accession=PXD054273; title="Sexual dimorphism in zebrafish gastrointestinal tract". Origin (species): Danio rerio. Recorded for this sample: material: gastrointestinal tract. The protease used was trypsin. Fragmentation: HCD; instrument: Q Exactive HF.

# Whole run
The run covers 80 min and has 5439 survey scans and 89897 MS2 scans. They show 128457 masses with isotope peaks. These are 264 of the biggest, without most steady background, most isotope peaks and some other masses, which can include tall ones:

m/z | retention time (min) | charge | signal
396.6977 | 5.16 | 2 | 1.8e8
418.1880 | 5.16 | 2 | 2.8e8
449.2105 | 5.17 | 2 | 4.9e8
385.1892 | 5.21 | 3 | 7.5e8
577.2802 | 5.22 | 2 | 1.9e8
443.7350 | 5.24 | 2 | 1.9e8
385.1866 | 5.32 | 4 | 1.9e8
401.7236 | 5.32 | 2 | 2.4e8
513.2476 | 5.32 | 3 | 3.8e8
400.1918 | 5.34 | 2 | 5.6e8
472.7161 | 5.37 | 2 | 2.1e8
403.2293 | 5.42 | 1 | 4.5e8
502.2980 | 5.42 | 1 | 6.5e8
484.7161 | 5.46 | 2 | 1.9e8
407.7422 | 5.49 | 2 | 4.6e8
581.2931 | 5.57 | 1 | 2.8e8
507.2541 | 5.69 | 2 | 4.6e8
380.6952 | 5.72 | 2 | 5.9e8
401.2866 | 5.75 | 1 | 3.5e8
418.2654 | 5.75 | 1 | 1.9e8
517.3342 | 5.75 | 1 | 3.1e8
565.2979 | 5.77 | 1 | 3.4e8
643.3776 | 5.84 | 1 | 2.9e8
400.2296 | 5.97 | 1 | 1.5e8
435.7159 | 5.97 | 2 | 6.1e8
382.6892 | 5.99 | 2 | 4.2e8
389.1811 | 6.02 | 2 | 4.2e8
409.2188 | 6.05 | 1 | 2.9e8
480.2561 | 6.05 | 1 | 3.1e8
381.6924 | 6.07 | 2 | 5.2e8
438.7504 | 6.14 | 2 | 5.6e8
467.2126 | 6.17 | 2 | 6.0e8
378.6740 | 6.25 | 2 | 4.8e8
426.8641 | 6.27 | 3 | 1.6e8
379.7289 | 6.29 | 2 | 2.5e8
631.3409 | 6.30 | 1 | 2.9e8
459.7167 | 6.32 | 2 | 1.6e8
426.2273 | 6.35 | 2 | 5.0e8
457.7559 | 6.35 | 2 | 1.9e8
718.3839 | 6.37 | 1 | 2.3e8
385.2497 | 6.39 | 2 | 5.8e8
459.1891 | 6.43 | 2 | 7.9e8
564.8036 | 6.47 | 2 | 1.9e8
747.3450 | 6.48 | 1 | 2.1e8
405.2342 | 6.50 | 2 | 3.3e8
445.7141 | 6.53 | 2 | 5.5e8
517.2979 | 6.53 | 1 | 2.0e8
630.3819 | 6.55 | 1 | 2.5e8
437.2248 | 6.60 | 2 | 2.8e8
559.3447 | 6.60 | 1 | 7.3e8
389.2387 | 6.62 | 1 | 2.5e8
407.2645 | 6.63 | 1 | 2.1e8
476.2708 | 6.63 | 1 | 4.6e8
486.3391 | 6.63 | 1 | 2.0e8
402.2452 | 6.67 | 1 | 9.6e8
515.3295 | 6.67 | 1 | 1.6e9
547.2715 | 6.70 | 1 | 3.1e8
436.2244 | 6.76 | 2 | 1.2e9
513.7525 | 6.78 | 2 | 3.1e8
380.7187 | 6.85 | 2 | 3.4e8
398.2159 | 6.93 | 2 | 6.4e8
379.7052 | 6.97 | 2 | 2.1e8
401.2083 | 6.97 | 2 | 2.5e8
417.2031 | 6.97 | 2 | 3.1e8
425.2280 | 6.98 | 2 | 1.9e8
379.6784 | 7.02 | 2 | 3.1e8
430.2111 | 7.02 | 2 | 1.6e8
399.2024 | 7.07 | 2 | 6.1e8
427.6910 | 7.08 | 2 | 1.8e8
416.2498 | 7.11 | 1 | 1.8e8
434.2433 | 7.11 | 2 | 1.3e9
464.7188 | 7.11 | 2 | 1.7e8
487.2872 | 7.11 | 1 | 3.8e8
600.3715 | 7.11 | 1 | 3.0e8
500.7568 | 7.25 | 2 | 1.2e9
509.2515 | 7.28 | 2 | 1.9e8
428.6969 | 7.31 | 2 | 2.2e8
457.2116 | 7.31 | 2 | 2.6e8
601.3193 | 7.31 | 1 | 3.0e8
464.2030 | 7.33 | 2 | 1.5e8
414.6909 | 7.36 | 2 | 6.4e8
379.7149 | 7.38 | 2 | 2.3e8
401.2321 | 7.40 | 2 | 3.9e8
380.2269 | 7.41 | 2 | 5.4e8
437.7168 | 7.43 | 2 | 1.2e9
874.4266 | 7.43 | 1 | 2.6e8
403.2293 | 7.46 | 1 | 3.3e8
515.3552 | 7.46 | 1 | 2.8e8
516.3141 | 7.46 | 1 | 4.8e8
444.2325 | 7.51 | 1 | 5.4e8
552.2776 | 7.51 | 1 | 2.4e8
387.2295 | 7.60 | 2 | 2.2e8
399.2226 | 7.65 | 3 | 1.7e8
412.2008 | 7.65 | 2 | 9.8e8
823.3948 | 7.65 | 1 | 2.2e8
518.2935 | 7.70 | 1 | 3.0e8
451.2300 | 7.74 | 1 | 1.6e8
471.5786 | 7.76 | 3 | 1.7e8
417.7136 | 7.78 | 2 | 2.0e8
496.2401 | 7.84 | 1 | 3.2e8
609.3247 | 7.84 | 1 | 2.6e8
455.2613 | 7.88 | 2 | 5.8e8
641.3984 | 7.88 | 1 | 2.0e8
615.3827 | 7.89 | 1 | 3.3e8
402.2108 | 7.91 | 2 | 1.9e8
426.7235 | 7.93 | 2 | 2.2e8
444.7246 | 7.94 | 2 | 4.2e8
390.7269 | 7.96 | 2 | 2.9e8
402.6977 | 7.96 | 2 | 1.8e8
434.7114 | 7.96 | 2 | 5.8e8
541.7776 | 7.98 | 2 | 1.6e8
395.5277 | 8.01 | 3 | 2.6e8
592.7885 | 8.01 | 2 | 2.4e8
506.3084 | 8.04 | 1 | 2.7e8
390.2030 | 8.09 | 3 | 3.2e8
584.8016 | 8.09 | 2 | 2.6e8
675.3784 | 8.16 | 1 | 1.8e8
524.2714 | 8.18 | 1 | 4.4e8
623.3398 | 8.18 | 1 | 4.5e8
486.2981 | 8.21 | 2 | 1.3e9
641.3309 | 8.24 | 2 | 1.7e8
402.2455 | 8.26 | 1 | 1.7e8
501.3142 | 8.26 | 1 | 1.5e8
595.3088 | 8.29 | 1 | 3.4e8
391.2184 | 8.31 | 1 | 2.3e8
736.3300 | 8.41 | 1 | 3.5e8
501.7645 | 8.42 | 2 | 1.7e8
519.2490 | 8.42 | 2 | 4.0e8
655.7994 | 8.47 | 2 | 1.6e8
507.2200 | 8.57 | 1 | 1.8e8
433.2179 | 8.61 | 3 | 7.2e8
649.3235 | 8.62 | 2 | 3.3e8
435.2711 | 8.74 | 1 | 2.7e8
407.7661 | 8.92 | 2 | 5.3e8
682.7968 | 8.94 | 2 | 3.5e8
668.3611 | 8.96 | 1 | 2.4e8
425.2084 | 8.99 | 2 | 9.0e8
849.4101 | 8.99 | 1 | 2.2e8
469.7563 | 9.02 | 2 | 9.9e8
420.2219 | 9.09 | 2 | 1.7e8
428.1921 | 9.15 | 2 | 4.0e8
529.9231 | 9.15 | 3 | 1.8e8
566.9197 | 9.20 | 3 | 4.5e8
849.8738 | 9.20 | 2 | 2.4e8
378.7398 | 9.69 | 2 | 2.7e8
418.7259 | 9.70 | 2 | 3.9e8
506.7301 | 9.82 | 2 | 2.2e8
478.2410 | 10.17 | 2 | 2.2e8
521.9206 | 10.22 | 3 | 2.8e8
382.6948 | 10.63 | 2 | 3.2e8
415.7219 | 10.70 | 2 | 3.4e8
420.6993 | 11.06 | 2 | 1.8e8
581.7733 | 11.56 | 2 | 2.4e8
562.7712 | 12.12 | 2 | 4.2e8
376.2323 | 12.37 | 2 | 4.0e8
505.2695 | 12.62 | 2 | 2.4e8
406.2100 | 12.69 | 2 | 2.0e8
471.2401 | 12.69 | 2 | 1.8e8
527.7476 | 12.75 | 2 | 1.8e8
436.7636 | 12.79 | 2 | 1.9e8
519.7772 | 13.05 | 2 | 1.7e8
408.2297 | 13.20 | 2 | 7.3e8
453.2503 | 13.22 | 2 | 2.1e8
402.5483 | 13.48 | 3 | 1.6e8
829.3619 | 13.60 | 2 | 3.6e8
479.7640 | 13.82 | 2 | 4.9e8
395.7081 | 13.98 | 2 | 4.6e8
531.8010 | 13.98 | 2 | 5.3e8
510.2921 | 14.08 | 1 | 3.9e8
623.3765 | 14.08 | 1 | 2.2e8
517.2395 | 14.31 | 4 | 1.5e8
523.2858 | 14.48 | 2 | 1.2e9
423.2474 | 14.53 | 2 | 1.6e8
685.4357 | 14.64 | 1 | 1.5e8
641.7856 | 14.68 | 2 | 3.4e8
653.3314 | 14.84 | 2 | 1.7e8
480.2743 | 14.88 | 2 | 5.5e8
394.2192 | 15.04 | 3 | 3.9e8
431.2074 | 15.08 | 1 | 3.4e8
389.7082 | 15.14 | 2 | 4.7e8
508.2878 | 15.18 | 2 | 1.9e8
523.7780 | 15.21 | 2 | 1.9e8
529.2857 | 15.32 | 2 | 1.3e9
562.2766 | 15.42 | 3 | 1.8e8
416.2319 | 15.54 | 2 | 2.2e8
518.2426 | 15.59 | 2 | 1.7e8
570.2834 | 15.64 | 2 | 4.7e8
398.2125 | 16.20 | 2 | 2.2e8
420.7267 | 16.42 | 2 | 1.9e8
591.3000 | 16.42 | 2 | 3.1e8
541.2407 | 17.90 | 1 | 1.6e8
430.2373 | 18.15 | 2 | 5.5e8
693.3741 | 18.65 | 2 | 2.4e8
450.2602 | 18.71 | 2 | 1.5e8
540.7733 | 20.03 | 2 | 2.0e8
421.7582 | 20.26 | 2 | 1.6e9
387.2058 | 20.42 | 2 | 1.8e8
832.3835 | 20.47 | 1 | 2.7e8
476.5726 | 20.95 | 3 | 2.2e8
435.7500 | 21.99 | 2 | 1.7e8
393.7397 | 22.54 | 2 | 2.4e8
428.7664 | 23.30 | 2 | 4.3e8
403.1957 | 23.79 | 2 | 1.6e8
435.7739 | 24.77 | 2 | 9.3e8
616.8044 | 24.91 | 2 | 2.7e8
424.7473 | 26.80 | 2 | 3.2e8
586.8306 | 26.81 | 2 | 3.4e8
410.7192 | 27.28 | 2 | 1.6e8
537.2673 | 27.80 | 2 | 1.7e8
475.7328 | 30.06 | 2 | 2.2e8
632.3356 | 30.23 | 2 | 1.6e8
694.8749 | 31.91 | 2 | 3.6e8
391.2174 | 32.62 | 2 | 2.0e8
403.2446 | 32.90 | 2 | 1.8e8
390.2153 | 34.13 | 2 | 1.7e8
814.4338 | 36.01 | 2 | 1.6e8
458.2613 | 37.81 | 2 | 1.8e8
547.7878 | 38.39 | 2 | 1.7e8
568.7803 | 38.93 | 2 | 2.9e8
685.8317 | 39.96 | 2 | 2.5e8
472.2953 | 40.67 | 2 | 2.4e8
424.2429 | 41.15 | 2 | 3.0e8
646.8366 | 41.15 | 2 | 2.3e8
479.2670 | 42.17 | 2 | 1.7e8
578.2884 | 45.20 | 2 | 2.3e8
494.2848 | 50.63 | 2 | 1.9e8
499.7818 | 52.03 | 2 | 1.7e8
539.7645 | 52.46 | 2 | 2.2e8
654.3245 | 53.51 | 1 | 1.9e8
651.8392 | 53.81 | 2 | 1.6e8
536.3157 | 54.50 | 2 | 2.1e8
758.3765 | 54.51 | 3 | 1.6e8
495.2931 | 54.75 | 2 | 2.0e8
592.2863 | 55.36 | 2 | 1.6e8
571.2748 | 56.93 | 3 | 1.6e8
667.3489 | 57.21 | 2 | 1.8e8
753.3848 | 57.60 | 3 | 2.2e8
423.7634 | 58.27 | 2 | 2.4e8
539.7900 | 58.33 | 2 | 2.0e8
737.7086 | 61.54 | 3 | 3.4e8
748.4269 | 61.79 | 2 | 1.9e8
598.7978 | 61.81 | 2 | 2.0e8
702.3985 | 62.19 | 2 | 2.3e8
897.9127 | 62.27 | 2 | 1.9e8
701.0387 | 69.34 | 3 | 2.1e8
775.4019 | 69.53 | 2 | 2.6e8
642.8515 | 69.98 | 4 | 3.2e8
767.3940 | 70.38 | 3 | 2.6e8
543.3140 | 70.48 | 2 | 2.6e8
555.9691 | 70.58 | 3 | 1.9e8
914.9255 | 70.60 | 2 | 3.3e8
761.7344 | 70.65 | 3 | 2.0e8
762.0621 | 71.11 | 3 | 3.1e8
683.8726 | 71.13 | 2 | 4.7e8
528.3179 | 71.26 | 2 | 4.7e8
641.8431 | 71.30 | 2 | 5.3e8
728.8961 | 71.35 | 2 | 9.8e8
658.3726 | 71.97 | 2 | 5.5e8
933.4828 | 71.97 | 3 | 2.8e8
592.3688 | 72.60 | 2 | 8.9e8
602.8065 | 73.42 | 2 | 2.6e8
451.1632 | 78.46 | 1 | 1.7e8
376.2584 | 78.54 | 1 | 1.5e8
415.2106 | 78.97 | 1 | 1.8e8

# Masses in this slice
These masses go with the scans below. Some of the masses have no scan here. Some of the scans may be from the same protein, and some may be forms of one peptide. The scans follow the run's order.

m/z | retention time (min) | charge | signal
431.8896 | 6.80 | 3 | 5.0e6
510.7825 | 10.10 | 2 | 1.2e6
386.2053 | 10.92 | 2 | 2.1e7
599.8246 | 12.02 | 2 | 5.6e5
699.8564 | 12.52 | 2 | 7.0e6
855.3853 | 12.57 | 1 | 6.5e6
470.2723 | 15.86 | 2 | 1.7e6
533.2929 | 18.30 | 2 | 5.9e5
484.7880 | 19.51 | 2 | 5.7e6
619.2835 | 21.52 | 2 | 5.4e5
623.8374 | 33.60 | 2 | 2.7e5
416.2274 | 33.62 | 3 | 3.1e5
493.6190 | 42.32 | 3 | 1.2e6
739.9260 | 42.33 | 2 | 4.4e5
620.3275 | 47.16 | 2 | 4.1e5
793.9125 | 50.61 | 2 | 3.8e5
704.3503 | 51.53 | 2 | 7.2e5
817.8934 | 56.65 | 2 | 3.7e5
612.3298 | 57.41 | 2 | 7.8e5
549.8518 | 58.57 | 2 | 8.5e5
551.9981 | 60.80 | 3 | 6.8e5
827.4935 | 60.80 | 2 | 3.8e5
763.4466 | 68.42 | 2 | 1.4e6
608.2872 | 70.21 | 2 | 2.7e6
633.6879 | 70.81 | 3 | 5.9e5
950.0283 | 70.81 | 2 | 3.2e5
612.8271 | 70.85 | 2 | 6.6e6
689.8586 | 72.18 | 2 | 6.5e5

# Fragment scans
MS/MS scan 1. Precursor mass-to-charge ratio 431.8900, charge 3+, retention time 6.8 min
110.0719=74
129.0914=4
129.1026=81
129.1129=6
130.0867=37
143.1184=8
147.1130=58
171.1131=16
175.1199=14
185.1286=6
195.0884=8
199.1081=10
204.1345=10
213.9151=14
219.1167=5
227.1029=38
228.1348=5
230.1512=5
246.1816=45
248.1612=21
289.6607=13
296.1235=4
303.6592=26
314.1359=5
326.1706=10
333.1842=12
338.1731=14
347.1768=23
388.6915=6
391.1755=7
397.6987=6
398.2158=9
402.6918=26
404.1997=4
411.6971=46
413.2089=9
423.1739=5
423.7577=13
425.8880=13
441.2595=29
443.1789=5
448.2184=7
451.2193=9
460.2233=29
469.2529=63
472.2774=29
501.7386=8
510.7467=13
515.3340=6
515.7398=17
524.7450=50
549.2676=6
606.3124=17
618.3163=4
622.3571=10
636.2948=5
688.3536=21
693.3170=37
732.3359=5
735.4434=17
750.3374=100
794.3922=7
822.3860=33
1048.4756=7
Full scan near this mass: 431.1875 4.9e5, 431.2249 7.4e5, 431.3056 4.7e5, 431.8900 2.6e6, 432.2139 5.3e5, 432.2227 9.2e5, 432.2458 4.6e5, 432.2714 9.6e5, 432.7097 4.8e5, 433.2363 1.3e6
What each peak is:
147.1130 y1
246.1816 y2
472.2774 y4
688.3536 y6
606.3124 b5
303.6592 b5 2+
347.1768 b6 2+
822.3860 b7
411.6971 b7 2+
460.2233 b8 2+
1048.4756 b9
524.7450 b9 2+
129.1026 y1-H2O
130.0867 y1-NH3
228.1348 y4-NH3 2+
338.1731 b6-H2O 2+
402.6918 b7-H2O 2+
451.2193 b8-H2O 2+
515.7398 b9-H2O 2+
129.1129 a1
794.3922 a7
425.8880 parent-H2O 3+
314.1359 internal SEP
443.1789 internal SEPE
Top hit: RKM[Oxidation]SSSEPEVK - 0.90
From: N-acetyltransferase ESCO1 isoform X1 (esco1, A0A8M2BLF3)

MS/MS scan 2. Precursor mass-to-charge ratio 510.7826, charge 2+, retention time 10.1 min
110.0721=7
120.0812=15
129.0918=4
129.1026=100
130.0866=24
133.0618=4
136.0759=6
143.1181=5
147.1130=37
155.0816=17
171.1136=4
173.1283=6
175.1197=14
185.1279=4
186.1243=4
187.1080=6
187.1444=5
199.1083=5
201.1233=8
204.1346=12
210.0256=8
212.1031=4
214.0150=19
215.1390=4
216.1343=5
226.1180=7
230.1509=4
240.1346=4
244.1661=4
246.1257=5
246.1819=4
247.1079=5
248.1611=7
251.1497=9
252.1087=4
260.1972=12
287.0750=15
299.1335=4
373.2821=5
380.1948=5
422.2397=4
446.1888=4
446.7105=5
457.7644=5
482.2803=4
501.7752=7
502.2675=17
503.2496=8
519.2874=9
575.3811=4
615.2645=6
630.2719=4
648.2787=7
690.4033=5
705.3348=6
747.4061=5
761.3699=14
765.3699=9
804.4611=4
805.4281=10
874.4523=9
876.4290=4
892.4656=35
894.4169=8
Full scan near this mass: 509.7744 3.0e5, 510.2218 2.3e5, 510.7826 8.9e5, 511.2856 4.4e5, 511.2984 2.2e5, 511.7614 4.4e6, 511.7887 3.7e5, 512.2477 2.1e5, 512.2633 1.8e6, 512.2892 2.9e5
What each peak is:
147.1130 y1
260.1972 y2
373.2821 y3
575.3811 y5
690.4033 y6
805.4281 y7
892.4656 y8
216.1343 b2
446.1888 b4
648.2787 b6
761.3699 b7
874.4523 b8
129.1026 y1-H2O
130.0866 y1-NH3
199.1083 b2-NH3
630.2719 b6-H2O
501.7752 parent-H2O 2+
502.2675 parent-NH3 2+
Top hit: KSDDTTLLK - 0.99
From: Interferon-induced protein 44-like (ifi44a1, E7F125)

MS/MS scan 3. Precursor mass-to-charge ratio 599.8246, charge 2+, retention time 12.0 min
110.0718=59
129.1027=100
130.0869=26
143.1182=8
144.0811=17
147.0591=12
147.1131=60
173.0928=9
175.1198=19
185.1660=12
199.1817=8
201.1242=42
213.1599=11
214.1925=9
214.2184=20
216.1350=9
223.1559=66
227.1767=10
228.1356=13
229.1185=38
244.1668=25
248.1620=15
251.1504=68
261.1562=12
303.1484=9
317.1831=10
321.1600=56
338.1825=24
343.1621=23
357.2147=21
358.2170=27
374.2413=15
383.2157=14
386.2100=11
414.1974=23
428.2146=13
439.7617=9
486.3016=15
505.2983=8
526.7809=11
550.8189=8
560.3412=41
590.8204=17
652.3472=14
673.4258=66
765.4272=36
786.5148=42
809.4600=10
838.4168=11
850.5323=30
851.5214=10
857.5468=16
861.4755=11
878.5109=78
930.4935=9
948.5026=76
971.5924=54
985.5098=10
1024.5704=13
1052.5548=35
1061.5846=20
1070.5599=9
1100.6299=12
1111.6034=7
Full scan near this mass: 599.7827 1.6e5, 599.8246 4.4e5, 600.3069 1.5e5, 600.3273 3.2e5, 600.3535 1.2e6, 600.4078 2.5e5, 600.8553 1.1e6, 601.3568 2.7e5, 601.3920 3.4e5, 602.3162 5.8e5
What each peak is:
147.1131 y1
248.1620 y2
505.2983 y5
317.1831 y6 2+
861.4755 y8
948.5026 y9
1061.5846 y10
251.1504 b2
338.1825 b3
838.4168 b8
1052.5548 b10
526.7809 b10 2+
129.1027 y1-H2O
130.0869 y1-NH3
930.4935 y9-H2O
223.1559 a2
590.8204 parent-H2O 2+
414.1974 internal EVQG
110.0718 immonium H
Top hit: HLSEVQGSLTK - 0.99
From: Uncharacterized protein si:dkey-7i4.24 isoform X1 (si:dkey-7i4.24, A0AC58HEM5)

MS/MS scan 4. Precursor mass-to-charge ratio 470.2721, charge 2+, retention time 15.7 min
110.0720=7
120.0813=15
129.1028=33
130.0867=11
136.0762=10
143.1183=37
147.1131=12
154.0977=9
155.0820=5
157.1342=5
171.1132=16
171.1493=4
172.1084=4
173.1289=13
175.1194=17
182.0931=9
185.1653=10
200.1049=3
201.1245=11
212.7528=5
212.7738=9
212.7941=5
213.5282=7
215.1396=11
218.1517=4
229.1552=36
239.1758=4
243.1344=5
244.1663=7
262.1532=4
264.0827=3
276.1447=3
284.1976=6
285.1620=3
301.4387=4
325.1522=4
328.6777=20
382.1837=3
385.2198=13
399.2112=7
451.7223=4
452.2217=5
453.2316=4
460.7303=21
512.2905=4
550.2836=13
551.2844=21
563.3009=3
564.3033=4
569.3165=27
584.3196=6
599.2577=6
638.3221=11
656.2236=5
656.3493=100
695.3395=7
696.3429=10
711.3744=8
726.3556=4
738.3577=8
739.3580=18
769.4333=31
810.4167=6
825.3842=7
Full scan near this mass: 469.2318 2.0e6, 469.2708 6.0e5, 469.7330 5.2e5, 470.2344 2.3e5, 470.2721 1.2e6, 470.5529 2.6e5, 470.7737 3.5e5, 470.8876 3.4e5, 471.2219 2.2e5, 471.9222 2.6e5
What each peak is:
175.1194 y1
262.1532 y2
399.2112 y3
512.2905 y4
569.3165 y5
285.1620 y5 2+
656.3493 y6
328.6777 y6 2+
769.4333 y7
385.2198 y7 2+
171.1132 b2
284.1976 b3
382.1837 y3-NH3
143.1183 a2
173.1289 internal IS-CO
201.1245 internal IS
110.0720 immonium H
Top hit: GLISGLHSR - 0.99
From: Uncharacterized protein (LOC101886660, A0A8M2BGK3)

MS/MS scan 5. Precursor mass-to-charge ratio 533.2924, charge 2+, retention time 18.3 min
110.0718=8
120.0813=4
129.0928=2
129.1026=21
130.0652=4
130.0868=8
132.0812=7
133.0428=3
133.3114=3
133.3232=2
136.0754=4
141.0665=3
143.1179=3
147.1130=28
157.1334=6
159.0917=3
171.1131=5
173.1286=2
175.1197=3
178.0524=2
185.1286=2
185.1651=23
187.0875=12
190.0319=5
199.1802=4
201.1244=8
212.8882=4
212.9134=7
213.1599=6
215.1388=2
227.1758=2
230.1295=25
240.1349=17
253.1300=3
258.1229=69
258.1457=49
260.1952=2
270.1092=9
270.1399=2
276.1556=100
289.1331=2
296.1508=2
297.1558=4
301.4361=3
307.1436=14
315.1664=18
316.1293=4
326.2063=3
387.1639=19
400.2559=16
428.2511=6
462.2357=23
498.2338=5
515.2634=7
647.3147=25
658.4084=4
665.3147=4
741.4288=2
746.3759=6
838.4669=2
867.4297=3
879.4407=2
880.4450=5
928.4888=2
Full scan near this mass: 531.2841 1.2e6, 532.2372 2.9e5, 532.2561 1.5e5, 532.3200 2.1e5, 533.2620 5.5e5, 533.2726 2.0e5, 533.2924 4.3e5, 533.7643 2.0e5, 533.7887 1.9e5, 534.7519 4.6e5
What each peak is: -
Top hit: no peptide assigned

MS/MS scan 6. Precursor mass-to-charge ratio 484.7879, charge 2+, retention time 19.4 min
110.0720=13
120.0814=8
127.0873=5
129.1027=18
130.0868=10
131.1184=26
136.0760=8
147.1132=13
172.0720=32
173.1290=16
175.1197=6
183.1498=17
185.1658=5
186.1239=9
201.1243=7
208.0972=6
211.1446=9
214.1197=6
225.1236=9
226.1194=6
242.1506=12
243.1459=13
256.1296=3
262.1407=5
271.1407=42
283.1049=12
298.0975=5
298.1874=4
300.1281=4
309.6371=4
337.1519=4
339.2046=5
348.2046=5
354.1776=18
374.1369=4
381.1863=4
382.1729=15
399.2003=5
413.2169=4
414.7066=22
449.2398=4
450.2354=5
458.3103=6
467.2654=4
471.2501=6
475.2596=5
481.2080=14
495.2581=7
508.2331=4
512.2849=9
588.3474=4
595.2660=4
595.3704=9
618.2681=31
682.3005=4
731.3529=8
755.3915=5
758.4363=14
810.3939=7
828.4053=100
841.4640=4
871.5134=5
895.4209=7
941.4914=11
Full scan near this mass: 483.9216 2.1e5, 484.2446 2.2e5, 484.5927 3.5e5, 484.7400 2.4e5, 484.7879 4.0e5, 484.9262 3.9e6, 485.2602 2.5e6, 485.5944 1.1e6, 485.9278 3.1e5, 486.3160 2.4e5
What each peak is:
175.1197 y1
458.3103 y4
595.3704 y5
298.1874 y5 2+
758.4363 y6
871.5134 y7
211.1446 b2
183.1498 a2
110.0720 immonium H
136.0760 immonium Y
Top hit: PLYHLVAR - 0.80
From: NADH dehydrogenase [ubiquinone] 1 alpha subcomplex subunit 9, mitochondrial (ndufa9a, A8E515), if the peptide is right

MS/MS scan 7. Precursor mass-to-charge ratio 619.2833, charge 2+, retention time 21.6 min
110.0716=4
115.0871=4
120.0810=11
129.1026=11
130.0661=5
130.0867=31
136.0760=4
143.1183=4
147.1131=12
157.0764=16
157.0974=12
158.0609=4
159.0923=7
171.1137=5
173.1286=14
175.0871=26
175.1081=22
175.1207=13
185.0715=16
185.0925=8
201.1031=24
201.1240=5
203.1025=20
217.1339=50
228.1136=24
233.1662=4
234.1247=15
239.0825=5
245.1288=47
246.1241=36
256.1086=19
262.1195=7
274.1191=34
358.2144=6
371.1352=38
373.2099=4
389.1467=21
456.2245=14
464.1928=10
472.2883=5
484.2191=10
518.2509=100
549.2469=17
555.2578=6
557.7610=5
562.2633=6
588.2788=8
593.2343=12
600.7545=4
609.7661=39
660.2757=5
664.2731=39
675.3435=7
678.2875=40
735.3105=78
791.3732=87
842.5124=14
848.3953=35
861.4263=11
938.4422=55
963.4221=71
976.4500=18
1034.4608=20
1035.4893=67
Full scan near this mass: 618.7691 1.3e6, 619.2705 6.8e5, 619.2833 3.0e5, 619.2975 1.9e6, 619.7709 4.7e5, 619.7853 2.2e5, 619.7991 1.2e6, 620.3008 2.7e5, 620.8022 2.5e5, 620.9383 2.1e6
What each peak is:
175.1207 y1
675.3435 y5
861.4263 y6
976.4500 y7
562.2633 y8 2+
262.1195 b2
234.1247 a2
120.0810 immonium F
159.0923 immonium W
Top hit: NFDWEQKDR - 0.90
From: Interferon-induced protein 44-like (ifi44a1, E7F125)
Likely co-fragmented peptide: TTPFIEC[Carbamidomethyl]NGAK, charge 2, m/z 619.30; its peaks: y1 147.1131, b2 203.1025, y5 549.2469, y6 678.2875, y7 791.3732, y8 938.4422, b8 963.4221, y9 1035.4893

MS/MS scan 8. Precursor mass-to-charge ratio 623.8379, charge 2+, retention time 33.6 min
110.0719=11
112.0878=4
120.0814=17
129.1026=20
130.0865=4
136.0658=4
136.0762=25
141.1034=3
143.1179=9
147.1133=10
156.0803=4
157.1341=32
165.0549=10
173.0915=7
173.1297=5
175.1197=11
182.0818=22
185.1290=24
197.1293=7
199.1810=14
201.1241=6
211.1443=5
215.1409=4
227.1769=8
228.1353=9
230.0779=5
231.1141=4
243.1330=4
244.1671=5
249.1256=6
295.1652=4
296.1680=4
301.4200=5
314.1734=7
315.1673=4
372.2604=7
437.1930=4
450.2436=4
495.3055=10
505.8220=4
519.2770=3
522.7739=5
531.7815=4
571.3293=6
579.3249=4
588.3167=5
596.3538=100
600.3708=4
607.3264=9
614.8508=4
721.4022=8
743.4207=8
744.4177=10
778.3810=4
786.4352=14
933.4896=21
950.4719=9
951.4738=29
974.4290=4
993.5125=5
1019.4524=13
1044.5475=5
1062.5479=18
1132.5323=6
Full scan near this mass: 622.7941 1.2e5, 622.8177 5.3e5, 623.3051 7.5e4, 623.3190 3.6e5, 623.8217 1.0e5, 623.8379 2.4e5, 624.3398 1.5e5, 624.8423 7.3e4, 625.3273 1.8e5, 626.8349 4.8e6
What each peak is:
147.1133 y1
244.1671 y2
372.2604 y3
600.3708 y5
786.4352 y7
1062.5479 y9
531.7815 y9 2+
588.3167 y10 2+
185.1290 b2
314.1734 b3
129.1026 y1-H2O
130.0865 y1-NH3
1044.5475 y9-H2O
522.7739 y9-H2O 2+
157.1341 a2
120.0814 immonium F
Top hit: AIEFGELDKPK - 0.99
From: Nucleolar MIF4G domain-containing protein 1 (nom1, Q1LY17)

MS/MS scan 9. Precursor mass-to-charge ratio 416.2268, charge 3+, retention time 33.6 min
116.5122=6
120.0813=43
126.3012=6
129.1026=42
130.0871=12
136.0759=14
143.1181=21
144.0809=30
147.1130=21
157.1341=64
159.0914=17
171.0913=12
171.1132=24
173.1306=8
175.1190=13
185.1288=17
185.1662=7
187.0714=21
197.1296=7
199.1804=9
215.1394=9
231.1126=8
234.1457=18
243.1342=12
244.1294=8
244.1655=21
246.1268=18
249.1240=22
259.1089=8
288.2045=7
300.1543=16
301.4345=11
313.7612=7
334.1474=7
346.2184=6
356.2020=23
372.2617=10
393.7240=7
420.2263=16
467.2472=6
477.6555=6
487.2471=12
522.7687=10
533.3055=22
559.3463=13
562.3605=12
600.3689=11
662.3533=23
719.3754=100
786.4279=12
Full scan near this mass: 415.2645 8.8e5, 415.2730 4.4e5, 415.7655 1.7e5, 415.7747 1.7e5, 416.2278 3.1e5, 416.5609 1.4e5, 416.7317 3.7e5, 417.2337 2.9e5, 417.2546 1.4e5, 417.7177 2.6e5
Same neutral mass as scan 8, at another charge and at about the same time. Recurring here: that scan's b2, y1, y2, y3, y5 and y7.
What each peak is:
147.1130 y1
244.1655 y2
372.2617 y3
600.3689 y5
786.4279 y7
393.7240 y7 2+
467.2472 y8 2+
185.1288 b2
129.1026 y1-H2O
130.0871 y1-NH3
356.2020 y6-H2O 2+
522.7687 y9-H2O 2+
157.1341 a2
300.1543 internal GEL
120.0813 immonium F
Top hit: AIEFGELDKPK - 0.99
From: Nucleolar MIF4G domain-containing protein 1 (nom1, Q1LY17)

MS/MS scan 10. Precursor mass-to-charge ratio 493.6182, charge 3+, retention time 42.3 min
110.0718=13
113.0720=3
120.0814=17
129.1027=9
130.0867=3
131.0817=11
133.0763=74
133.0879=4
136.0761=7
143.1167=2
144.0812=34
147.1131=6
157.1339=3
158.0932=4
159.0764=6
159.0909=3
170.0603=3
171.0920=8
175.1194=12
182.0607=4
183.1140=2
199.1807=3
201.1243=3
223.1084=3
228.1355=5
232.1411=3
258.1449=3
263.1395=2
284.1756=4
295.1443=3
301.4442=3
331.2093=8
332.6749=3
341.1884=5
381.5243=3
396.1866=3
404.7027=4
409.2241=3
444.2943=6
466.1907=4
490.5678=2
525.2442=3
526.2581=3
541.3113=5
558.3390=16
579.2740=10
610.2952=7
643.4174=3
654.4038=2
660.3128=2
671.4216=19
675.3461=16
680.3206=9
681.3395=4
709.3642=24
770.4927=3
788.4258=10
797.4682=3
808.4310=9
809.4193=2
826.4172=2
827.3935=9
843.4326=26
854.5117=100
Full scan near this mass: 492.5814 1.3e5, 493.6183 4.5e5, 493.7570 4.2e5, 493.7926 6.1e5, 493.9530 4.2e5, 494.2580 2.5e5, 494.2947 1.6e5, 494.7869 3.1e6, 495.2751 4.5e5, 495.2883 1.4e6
What each peak is:
175.1194 y1
232.1411 y2
331.2093 y3
444.2943 y4
558.3390 y5
671.4216 y6
770.4927 y7
409.2241 b4
610.2952 b6
709.3642 b7
808.4310 b8
158.0932 y1-NH3
541.3113 y5-NH3
157.1339 a2
110.0718 immonium H
Top hit: AISHSNVVINLVGR - 0.99
From: NADH dehydrogenase [ubiquinone] 1 alpha subcomplex subunit 9, mitochondrial (ndufa9a, A8E515)

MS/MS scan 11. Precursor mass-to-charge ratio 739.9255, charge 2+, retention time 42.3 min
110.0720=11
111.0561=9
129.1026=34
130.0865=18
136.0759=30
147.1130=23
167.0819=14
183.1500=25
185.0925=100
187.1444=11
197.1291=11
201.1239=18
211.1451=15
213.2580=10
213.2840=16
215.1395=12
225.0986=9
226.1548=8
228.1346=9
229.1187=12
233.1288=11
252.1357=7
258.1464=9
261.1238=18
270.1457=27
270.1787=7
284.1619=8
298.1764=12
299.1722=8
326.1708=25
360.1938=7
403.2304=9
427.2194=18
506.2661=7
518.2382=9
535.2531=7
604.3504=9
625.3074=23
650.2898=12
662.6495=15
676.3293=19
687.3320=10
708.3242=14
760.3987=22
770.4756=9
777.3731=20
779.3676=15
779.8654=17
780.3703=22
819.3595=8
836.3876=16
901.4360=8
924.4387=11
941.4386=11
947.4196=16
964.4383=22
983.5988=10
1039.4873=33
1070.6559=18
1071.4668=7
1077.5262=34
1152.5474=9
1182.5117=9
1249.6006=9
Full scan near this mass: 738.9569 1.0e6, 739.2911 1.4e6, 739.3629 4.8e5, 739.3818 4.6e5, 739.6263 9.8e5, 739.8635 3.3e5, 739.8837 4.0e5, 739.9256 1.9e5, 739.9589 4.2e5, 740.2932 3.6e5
What each peak is:
770.4756 y7
983.5988 y9
604.3504 y11 2+
110.0720 immonium H
Top hit: AISHSNVVINLVGR - 0.60
From: NADH dehydrogenase [ubiquinone] 1 alpha subcomplex subunit 9, mitochondrial (ndufa9a, A8E515), if the peptide is right

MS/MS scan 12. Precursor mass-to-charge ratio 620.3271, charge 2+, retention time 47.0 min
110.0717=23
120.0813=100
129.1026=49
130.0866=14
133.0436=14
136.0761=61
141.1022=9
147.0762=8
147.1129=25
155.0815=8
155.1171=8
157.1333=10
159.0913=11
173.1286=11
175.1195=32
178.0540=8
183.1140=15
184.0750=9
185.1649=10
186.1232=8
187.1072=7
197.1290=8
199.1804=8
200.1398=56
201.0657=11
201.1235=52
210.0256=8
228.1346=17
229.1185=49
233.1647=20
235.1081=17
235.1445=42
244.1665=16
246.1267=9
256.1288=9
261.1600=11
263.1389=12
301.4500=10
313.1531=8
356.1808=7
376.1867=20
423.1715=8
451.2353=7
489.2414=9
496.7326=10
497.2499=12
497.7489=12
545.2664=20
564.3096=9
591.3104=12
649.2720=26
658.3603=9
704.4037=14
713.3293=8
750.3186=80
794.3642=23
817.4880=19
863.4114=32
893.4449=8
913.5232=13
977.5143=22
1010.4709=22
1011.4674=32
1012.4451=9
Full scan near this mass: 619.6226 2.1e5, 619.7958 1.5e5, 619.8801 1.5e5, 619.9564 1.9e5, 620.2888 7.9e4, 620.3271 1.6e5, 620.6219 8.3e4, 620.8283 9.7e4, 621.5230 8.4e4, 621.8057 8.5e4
What each peak is:
147.1129 y1
244.1665 y2
591.3104 y5
704.4037 y6
817.4880 y7
977.5143 y8
263.1389 b2
423.1715 b3
129.1026 y1-H2O
130.0866 y1-NH3
913.5232 y8-CH4SO
235.1445 a2
133.0436 immonium C(cam)
136.0761 immonium Y
Top hit: VYC[Carbamidomethyl]LIM[Oxidation]VTPK - 0.99
From: C1GALT1-specific chaperone 1 (c1galt1c1, E7FBK8)

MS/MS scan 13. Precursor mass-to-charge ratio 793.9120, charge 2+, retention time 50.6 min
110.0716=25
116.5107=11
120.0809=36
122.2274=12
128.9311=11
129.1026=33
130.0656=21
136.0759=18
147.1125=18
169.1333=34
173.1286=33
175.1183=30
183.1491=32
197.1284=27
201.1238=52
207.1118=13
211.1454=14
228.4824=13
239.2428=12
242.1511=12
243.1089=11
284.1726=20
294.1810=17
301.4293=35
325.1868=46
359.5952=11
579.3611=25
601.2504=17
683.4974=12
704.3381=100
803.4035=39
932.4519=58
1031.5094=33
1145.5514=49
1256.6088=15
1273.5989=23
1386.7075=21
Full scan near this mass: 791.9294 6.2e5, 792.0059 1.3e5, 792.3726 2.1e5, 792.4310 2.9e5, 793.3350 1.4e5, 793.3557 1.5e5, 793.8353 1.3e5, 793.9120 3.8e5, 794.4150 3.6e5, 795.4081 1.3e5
What each peak is:
175.1183 y1
704.3381 y6
803.4035 y7
932.4519 y8
1031.5094 y9
1145.5514 y10
1273.5989 y11
1386.7075 y12
201.1238 b2
1256.6088 y11-NH3
173.1286 a2
169.1333 internal VP-CO
197.1284 internal VP
242.1511 internal IQ
243.1089 internal QN
136.0759 immonium Y
Top hit: TVIQNVEVPYGPDR - 0.99
From: Carboxypeptidase M isoform X1 (cpm, A0AC58J6L8)

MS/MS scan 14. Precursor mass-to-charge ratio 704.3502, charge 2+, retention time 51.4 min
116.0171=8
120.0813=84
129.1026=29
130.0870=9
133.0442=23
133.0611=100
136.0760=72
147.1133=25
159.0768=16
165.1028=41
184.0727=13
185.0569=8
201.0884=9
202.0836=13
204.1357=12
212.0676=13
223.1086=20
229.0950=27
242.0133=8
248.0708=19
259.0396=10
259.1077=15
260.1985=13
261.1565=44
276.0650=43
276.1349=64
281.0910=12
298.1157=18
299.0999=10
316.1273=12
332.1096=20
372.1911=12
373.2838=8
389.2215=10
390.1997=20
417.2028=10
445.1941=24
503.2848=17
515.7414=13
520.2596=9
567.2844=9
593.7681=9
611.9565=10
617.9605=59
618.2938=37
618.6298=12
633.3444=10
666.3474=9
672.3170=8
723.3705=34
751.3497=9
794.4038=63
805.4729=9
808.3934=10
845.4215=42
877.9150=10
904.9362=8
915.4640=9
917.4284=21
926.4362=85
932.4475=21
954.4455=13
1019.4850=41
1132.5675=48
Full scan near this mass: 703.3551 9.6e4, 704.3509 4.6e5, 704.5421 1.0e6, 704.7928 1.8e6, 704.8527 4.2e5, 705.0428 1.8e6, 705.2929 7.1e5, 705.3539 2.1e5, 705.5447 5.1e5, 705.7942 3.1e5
What each peak is:
147.1133 y1
520.2596 y4
633.3444 y5
845.4215 y7
932.4475 y8
1019.4850 y9
1132.5675 y10
276.1349 b2
389.2215 b3
129.1026 y1-H2O
130.0870 y1-NH3
259.1077 b2-NH3
372.1911 b3-NH3
120.0813 immonium F
133.0442 immonium C(cam)
Top hit: FQLSSPDLNC[Carbamidomethyl]VK - 0.99
From: Interferon-induced protein 44-like (ifi44a1, E7F125)

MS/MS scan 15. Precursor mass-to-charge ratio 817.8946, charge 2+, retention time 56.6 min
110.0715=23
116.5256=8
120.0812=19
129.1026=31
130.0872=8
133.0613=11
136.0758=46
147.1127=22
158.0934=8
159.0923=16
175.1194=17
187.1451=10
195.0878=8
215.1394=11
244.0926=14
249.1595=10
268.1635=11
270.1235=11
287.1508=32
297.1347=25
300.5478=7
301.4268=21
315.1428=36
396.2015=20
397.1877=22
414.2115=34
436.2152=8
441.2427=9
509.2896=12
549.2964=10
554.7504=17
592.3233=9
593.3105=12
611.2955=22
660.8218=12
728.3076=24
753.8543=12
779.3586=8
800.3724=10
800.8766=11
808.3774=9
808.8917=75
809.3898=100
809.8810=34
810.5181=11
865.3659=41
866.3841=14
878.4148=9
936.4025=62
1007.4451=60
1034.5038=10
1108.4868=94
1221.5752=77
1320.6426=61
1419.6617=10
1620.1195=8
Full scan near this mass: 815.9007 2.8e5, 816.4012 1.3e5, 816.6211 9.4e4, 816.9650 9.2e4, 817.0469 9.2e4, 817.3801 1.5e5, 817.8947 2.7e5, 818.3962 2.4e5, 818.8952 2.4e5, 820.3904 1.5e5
What each peak is: -
Top hit: no reliable match

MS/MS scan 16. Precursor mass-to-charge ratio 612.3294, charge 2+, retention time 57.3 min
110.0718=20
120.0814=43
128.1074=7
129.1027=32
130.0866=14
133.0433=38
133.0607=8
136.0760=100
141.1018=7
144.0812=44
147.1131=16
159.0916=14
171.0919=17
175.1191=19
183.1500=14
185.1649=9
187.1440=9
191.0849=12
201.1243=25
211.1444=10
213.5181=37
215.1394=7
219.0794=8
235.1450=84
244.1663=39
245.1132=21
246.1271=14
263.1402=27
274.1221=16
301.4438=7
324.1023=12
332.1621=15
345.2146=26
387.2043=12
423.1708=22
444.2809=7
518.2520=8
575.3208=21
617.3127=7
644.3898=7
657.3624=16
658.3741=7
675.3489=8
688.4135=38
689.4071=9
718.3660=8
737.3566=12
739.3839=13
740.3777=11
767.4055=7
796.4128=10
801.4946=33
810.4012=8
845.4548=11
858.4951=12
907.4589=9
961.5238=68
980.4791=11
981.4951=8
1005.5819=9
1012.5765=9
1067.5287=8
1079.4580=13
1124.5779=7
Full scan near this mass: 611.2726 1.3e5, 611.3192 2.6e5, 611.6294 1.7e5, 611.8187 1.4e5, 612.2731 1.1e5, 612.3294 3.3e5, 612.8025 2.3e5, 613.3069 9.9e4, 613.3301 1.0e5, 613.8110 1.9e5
Against scan 12, the neutral mass is about 16.00 Da lighter. Recurring here: that scan's b2, b3, y1 and y2. Moved by the same mass: scan 12's y5 to 575.3208, y6 to 688.4135, y7 to 801.4946, y8 to 961.5238.
What each peak is:
147.1131 y1
244.1663 y2
345.2146 y3
444.2809 y4
575.3208 y5
688.4135 y6
801.4946 y7
961.5238 y8
1124.5779 y9
263.1402 b2
423.1708 b3
129.1027 y1-H2O
130.0866 y1-NH3
518.2520 b4-H2O
235.1450 a2
201.1243 internal VT
246.1271 internal C[Carbamidomethyl]L-CO
274.1221 internal C[Carbamidomethyl]L
324.1023 internal YC[Carbamidomethyl]
332.1621 internal MVT
387.2043 internal C[Carbamidomethyl]LI
133.0433 immonium C(cam)
136.0760 immonium Y
Top hit: VYC[Carbamidomethyl]LIMVTPK - 0.99
From: C1GALT1-specific chaperone 1 (c1galt1c1, E7FBK8)

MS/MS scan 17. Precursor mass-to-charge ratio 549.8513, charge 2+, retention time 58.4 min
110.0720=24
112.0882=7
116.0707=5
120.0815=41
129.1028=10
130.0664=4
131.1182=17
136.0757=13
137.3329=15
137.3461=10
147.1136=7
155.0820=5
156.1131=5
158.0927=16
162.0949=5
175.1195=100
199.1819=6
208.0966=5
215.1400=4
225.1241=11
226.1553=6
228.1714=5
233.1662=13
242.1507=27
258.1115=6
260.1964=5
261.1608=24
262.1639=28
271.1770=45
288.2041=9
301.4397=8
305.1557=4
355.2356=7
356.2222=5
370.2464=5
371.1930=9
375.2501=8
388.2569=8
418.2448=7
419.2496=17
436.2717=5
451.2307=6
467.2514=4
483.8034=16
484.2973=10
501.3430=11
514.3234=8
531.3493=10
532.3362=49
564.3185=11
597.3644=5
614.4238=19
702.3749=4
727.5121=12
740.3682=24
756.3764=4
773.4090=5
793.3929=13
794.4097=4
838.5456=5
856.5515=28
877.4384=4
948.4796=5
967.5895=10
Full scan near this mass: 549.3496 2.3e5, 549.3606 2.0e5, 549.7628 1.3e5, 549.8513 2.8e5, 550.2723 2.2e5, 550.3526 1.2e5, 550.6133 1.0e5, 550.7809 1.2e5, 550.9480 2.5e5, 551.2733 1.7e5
What each peak is:
147.1136 y1
260.1964 y2
388.2569 y3
501.3430 y4
614.4238 y5
727.5121 y6
856.5515 y7
242.1507 b2
371.1930 b3
597.3644 b5
129.1028 y1-H2O
370.2464 y3-H2O
838.5456 y7-H2O
967.5895 y8-NH3
483.8034 y8-H2O 2+
484.2973 y8-NH3 2+
225.1241 b2-NH3
467.2514 b4-NH3
355.2356 internal LIQ
356.2222 internal EIL
Top hit: IQEILIQLK via the M+1 peak - 0.99
From: Uncharacterized protein si:dkey-7i4.24 isoform X1 (si:dkey-7i4.24, A0AC58HEM5)

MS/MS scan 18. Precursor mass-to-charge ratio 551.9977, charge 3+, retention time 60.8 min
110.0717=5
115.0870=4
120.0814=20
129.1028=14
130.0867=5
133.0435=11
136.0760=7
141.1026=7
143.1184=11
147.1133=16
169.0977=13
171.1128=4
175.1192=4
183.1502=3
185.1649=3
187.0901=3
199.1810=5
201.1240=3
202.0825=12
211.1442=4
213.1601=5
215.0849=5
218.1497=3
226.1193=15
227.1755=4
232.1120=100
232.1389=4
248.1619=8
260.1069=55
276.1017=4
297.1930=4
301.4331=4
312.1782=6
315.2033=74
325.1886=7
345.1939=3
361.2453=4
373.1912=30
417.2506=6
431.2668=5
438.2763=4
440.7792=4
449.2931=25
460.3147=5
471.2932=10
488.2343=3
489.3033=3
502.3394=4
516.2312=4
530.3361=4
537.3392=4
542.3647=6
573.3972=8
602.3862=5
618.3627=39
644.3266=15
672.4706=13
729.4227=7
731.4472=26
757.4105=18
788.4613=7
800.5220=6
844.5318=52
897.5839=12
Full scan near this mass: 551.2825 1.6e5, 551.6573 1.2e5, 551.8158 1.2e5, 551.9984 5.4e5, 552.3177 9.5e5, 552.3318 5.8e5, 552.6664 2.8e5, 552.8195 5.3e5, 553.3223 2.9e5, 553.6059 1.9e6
What each peak is:
147.1133 y1
248.1619 y2
361.2453 y3
460.3147 y4
573.3972 y5
672.4706 y6
800.5220 y7
897.5839 y8
449.2931 y8 2+
644.3266 b6
757.4105 b7
129.1028 y1-H2O
130.0867 y1-NH3
440.7792 y8-NH3 2+
Top hit: KLTDEGIPQVIVLTK - 0.99
From: Interferon-induced protein 44-like (ifi44a1, E7F125)
Likely co-fragmented peptide: C[Carbamidomethyl]VLIFGVPAK, charge 2, m/z 552.32; its peaks: y2 218.1497, b2 260.1069, y3 315.2033, b3 373.1912, y5 471.2932, y6 618.3627, y7 731.4472, y8 844.5318

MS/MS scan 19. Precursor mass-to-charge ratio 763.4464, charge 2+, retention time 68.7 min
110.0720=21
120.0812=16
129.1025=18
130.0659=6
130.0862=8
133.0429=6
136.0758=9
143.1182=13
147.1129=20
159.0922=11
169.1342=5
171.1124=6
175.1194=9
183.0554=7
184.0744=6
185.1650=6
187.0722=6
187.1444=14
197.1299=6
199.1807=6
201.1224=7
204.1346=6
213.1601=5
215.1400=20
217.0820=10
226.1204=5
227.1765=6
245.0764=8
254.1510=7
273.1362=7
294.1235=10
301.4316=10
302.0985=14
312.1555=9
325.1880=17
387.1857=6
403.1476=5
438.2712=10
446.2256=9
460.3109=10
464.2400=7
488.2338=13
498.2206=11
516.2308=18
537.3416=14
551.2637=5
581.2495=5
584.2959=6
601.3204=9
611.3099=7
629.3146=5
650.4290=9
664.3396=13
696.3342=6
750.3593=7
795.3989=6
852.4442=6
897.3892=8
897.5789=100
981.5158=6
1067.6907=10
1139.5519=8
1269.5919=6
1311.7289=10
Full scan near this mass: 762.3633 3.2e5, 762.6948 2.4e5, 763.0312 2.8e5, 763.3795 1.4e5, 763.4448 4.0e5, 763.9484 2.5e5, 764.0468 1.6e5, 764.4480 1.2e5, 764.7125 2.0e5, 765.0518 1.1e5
Against scan 18, this peptide measures about 128.09 Da lighter. Shared peaks include that scan's y1, y4 and y8. Shifted by that mass: that scan's b6 to 516.2308 (b5 here), b7 to 629.3146 (b6 here).
What each peak is:
147.1129 y1
460.3109 y4
897.5789 y8
1067.6907 y10
215.1400 b2
516.2308 b5
629.3146 b6
129.1025 y1-H2O
130.0862 y1-NH3
197.1299 b2-H2O
312.1555 b3-H2O
498.2206 b5-H2O
611.3099 b6-H2O
187.1444 a2
488.2338 a5
601.3204 a6
302.0985 internal DEG
325.1880 internal PQV
403.1476 internal TDEG
438.2712 internal IPQV
537.3416 internal PQVIV
650.4290 internal PQVIVL
Top hit: LTDEGIPQVIVLTK - 0.90
From: Interferon-induced protein 44-like (ifi44a1, E7F125)

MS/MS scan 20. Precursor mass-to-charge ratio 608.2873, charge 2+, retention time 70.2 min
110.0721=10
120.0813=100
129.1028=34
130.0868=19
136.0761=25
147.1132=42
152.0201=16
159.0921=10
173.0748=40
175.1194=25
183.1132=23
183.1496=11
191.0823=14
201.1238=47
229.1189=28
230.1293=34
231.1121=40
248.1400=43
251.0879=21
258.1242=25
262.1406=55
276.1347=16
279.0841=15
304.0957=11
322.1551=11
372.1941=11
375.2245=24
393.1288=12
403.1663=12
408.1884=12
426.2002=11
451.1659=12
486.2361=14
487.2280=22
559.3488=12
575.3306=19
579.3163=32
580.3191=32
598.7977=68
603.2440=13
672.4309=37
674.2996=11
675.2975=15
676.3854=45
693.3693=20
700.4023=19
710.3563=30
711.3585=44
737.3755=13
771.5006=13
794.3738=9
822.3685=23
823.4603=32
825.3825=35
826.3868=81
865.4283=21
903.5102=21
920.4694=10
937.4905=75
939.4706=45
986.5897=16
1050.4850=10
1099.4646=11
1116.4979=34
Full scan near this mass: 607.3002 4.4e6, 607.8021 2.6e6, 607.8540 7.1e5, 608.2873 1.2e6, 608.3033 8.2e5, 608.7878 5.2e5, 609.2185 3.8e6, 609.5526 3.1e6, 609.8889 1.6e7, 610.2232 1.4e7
What each peak is:
147.1132 y1
262.1406 y2
229.1189 b2
711.3585 b6
129.1028 y1-H2O
130.0868 y1-NH3
201.1238 a2
110.0721 immonium H
Top hit: EVMTHINEDK - 0.60
From: Protein ECT2 isoform X1 (ect2, A0AC58GQ48), if the peptide is right
Likely co-fragmented peptide: EVNTVLADIIK, charge 2, m/z 607.85; its peaks: y5 559.3488, y6 672.4309, y7 771.5006, y9 986.5897

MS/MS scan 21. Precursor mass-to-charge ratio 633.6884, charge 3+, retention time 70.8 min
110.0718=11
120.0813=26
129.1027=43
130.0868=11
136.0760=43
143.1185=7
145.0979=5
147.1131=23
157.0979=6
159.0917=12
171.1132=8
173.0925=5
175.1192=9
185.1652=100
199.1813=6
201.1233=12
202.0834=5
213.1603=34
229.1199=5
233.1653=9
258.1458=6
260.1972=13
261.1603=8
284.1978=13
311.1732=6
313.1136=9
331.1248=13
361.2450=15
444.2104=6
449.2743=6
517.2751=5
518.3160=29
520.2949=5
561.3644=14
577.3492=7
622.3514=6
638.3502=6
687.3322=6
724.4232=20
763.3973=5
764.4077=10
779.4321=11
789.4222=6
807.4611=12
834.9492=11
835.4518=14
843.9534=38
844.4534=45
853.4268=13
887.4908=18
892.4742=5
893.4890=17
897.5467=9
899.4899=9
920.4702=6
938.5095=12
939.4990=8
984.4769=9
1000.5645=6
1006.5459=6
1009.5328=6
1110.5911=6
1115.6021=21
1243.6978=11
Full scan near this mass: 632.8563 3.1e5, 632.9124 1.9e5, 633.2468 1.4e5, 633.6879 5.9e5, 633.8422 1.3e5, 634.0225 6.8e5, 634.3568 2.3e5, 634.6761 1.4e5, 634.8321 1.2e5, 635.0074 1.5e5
What each peak is:
147.1131 y1
260.1972 y2
361.2450 y3
561.3644 y5
724.4232 y6
887.4908 y7
1115.6021 y9
1243.6978 y10
622.3514 y10 2+
779.4321 y13 2+
843.9534 y14 2+
893.4890 y15 2+
213.1603 b2
899.4899 b8
129.1027 y1-H2O
130.0868 y1-NH3
834.9492 y14-H2O 2+
638.3502 b6-H2O
185.1652 a2
201.1233 internal SI
202.0834 internal SN
229.1199 internal VE
313.1136 internal ESN-H2O
331.1248 internal ESN
444.2104 internal ESNL
136.0760 immonium Y
835.4518 y14-H2O 2+ 13C
844.4534 y14 2+ 13C
Top hit: LVESNLKDIYYSITIK - 0.99
From: Interferon-induced protein 44-like (ifi44a1, E7F125)

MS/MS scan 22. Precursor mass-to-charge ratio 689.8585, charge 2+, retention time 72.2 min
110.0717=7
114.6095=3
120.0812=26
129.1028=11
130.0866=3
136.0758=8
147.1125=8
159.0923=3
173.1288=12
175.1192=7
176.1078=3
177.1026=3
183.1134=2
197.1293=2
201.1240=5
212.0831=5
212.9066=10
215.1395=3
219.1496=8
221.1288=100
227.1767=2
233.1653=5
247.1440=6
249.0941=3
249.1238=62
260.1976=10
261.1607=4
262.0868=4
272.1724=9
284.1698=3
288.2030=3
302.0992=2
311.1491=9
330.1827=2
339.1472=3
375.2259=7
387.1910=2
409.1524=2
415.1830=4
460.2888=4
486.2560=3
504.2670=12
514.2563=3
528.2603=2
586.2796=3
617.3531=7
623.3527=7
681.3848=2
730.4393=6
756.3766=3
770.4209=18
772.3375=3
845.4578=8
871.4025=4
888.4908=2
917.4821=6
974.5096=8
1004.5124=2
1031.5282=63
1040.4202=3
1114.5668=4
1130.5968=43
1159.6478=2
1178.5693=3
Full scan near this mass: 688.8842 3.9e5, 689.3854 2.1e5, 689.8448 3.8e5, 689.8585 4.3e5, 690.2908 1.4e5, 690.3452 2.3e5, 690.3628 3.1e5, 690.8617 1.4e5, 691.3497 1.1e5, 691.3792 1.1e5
What each peak is:
147.1125 y1
260.1976 y2
375.2259 y3
504.2670 y4
617.3531 y5
730.4393 y6
845.4578 y7
974.5096 y8
1031.5282 y9
1130.5968 y10
249.1238 b2
129.1028 y1-H2O
130.0866 y1-NH3
486.2560 y4-H2O
330.1827 b3-H2O
221.1288 a2
219.1496 internal FV-CO
227.1767 internal LI
247.1440 internal FV
302.0992 internal GED
415.1830 internal GEDL
120.0812 immonium F
Top hit: TFVGEDLIEDLK - 0.99
From: Uncharacterized protein si:dkey-7i4.24 isoform X1 (si:dkey-7i4.24, A0AC58HEM5)
Likely co-fragmented peptide: SIM[Oxidation]NFFYTALR, charge 2, m/z 689.84; its peaks: y1 175.1192, b2 201.1240, y2 288.2030, y4 460.2888, y5 623.3527, y6 770.4209, y9 1178.5693

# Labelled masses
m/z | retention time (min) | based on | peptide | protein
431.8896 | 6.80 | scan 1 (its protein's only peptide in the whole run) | RKM[Oxidation]SSSEPEVK | esco1 (rests on one peptide)
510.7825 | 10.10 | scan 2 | KSDDTTLLK | ifi44a1
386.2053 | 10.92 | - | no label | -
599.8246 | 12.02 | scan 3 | HLSEVQGSLTK | si:dkey-7i4.24
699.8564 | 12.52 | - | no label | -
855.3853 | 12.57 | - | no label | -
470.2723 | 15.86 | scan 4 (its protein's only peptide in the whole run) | GLISGLHSR | Uncharacterized protein (A0A8M2BGK3) (rests on one peptide)
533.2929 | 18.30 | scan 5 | no label | -
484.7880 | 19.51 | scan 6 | PLYHLVAR (uncertain) | ndufa9a, if the peptide is right
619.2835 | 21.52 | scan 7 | NFDWEQKDR | ifi44a1
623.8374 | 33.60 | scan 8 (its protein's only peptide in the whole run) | AIEFGELDKPK | nom1 (rests on one peptide)
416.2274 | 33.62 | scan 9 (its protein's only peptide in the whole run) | AIEFGELDKPK | nom1 (rests on one peptide)
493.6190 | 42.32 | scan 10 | AISHSNVVINLVGR | ndufa9a
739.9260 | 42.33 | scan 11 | AISHSNVVINLVGR (uncertain) | ndufa9a, if the peptide is right
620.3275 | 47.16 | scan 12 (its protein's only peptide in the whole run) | VYC[Carbamidomethyl]LIM[Oxidation]VTPK | c1galt1c1 (rests on one peptide)
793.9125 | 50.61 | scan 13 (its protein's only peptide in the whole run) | TVIQNVEVPYGPDR | cpm (rests on one peptide)
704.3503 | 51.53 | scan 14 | FQLSSPDLNC[Carbamidomethyl]VK | ifi44a1
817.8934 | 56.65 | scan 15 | no label | -
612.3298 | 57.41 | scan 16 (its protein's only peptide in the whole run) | VYC[Carbamidomethyl]LIMVTPK | c1galt1c1 (rests on one peptide)
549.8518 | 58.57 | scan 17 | IQEILIQLK via the M+1 peak | si:dkey-7i4.24
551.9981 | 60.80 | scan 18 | KLTDEGIPQVIVLTK | ifi44a1
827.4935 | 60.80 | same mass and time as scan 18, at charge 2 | KLTDEGIPQVIVLTK | ifi44a1
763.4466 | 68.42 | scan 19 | LTDEGIPQVIVLTK | ifi44a1
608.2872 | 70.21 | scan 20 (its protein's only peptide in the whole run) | EVMTHINEDK (uncertain) | ect2, if the peptide is right (rests on one peptide)
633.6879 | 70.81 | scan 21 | LVESNLKDIYYSITIK | ifi44a1
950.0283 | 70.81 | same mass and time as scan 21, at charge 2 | LVESNLKDIYYSITIK | ifi44a1
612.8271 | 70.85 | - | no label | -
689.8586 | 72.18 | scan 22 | TFVGEDLIEDLK | si:dkey-7i4.24

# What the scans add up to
- Scans 2, 7, 14, 18, 19 and 21: 6 peptides of Interferon-induced protein 44-like (ifi44a1, E7F125). These scans cover residues 24-32, 40-51, 183-191, 199-213 and 220-235 of its 294 residues.
- Scans 3, 17 and 22: 3 peptides of Uncharacterized protein si:dkey-7i4.24 isoform X1 (si:dkey-7i4.24, A0AC58HEM5). These scans cover residues 281-300 and 317-328 of its 412 residues.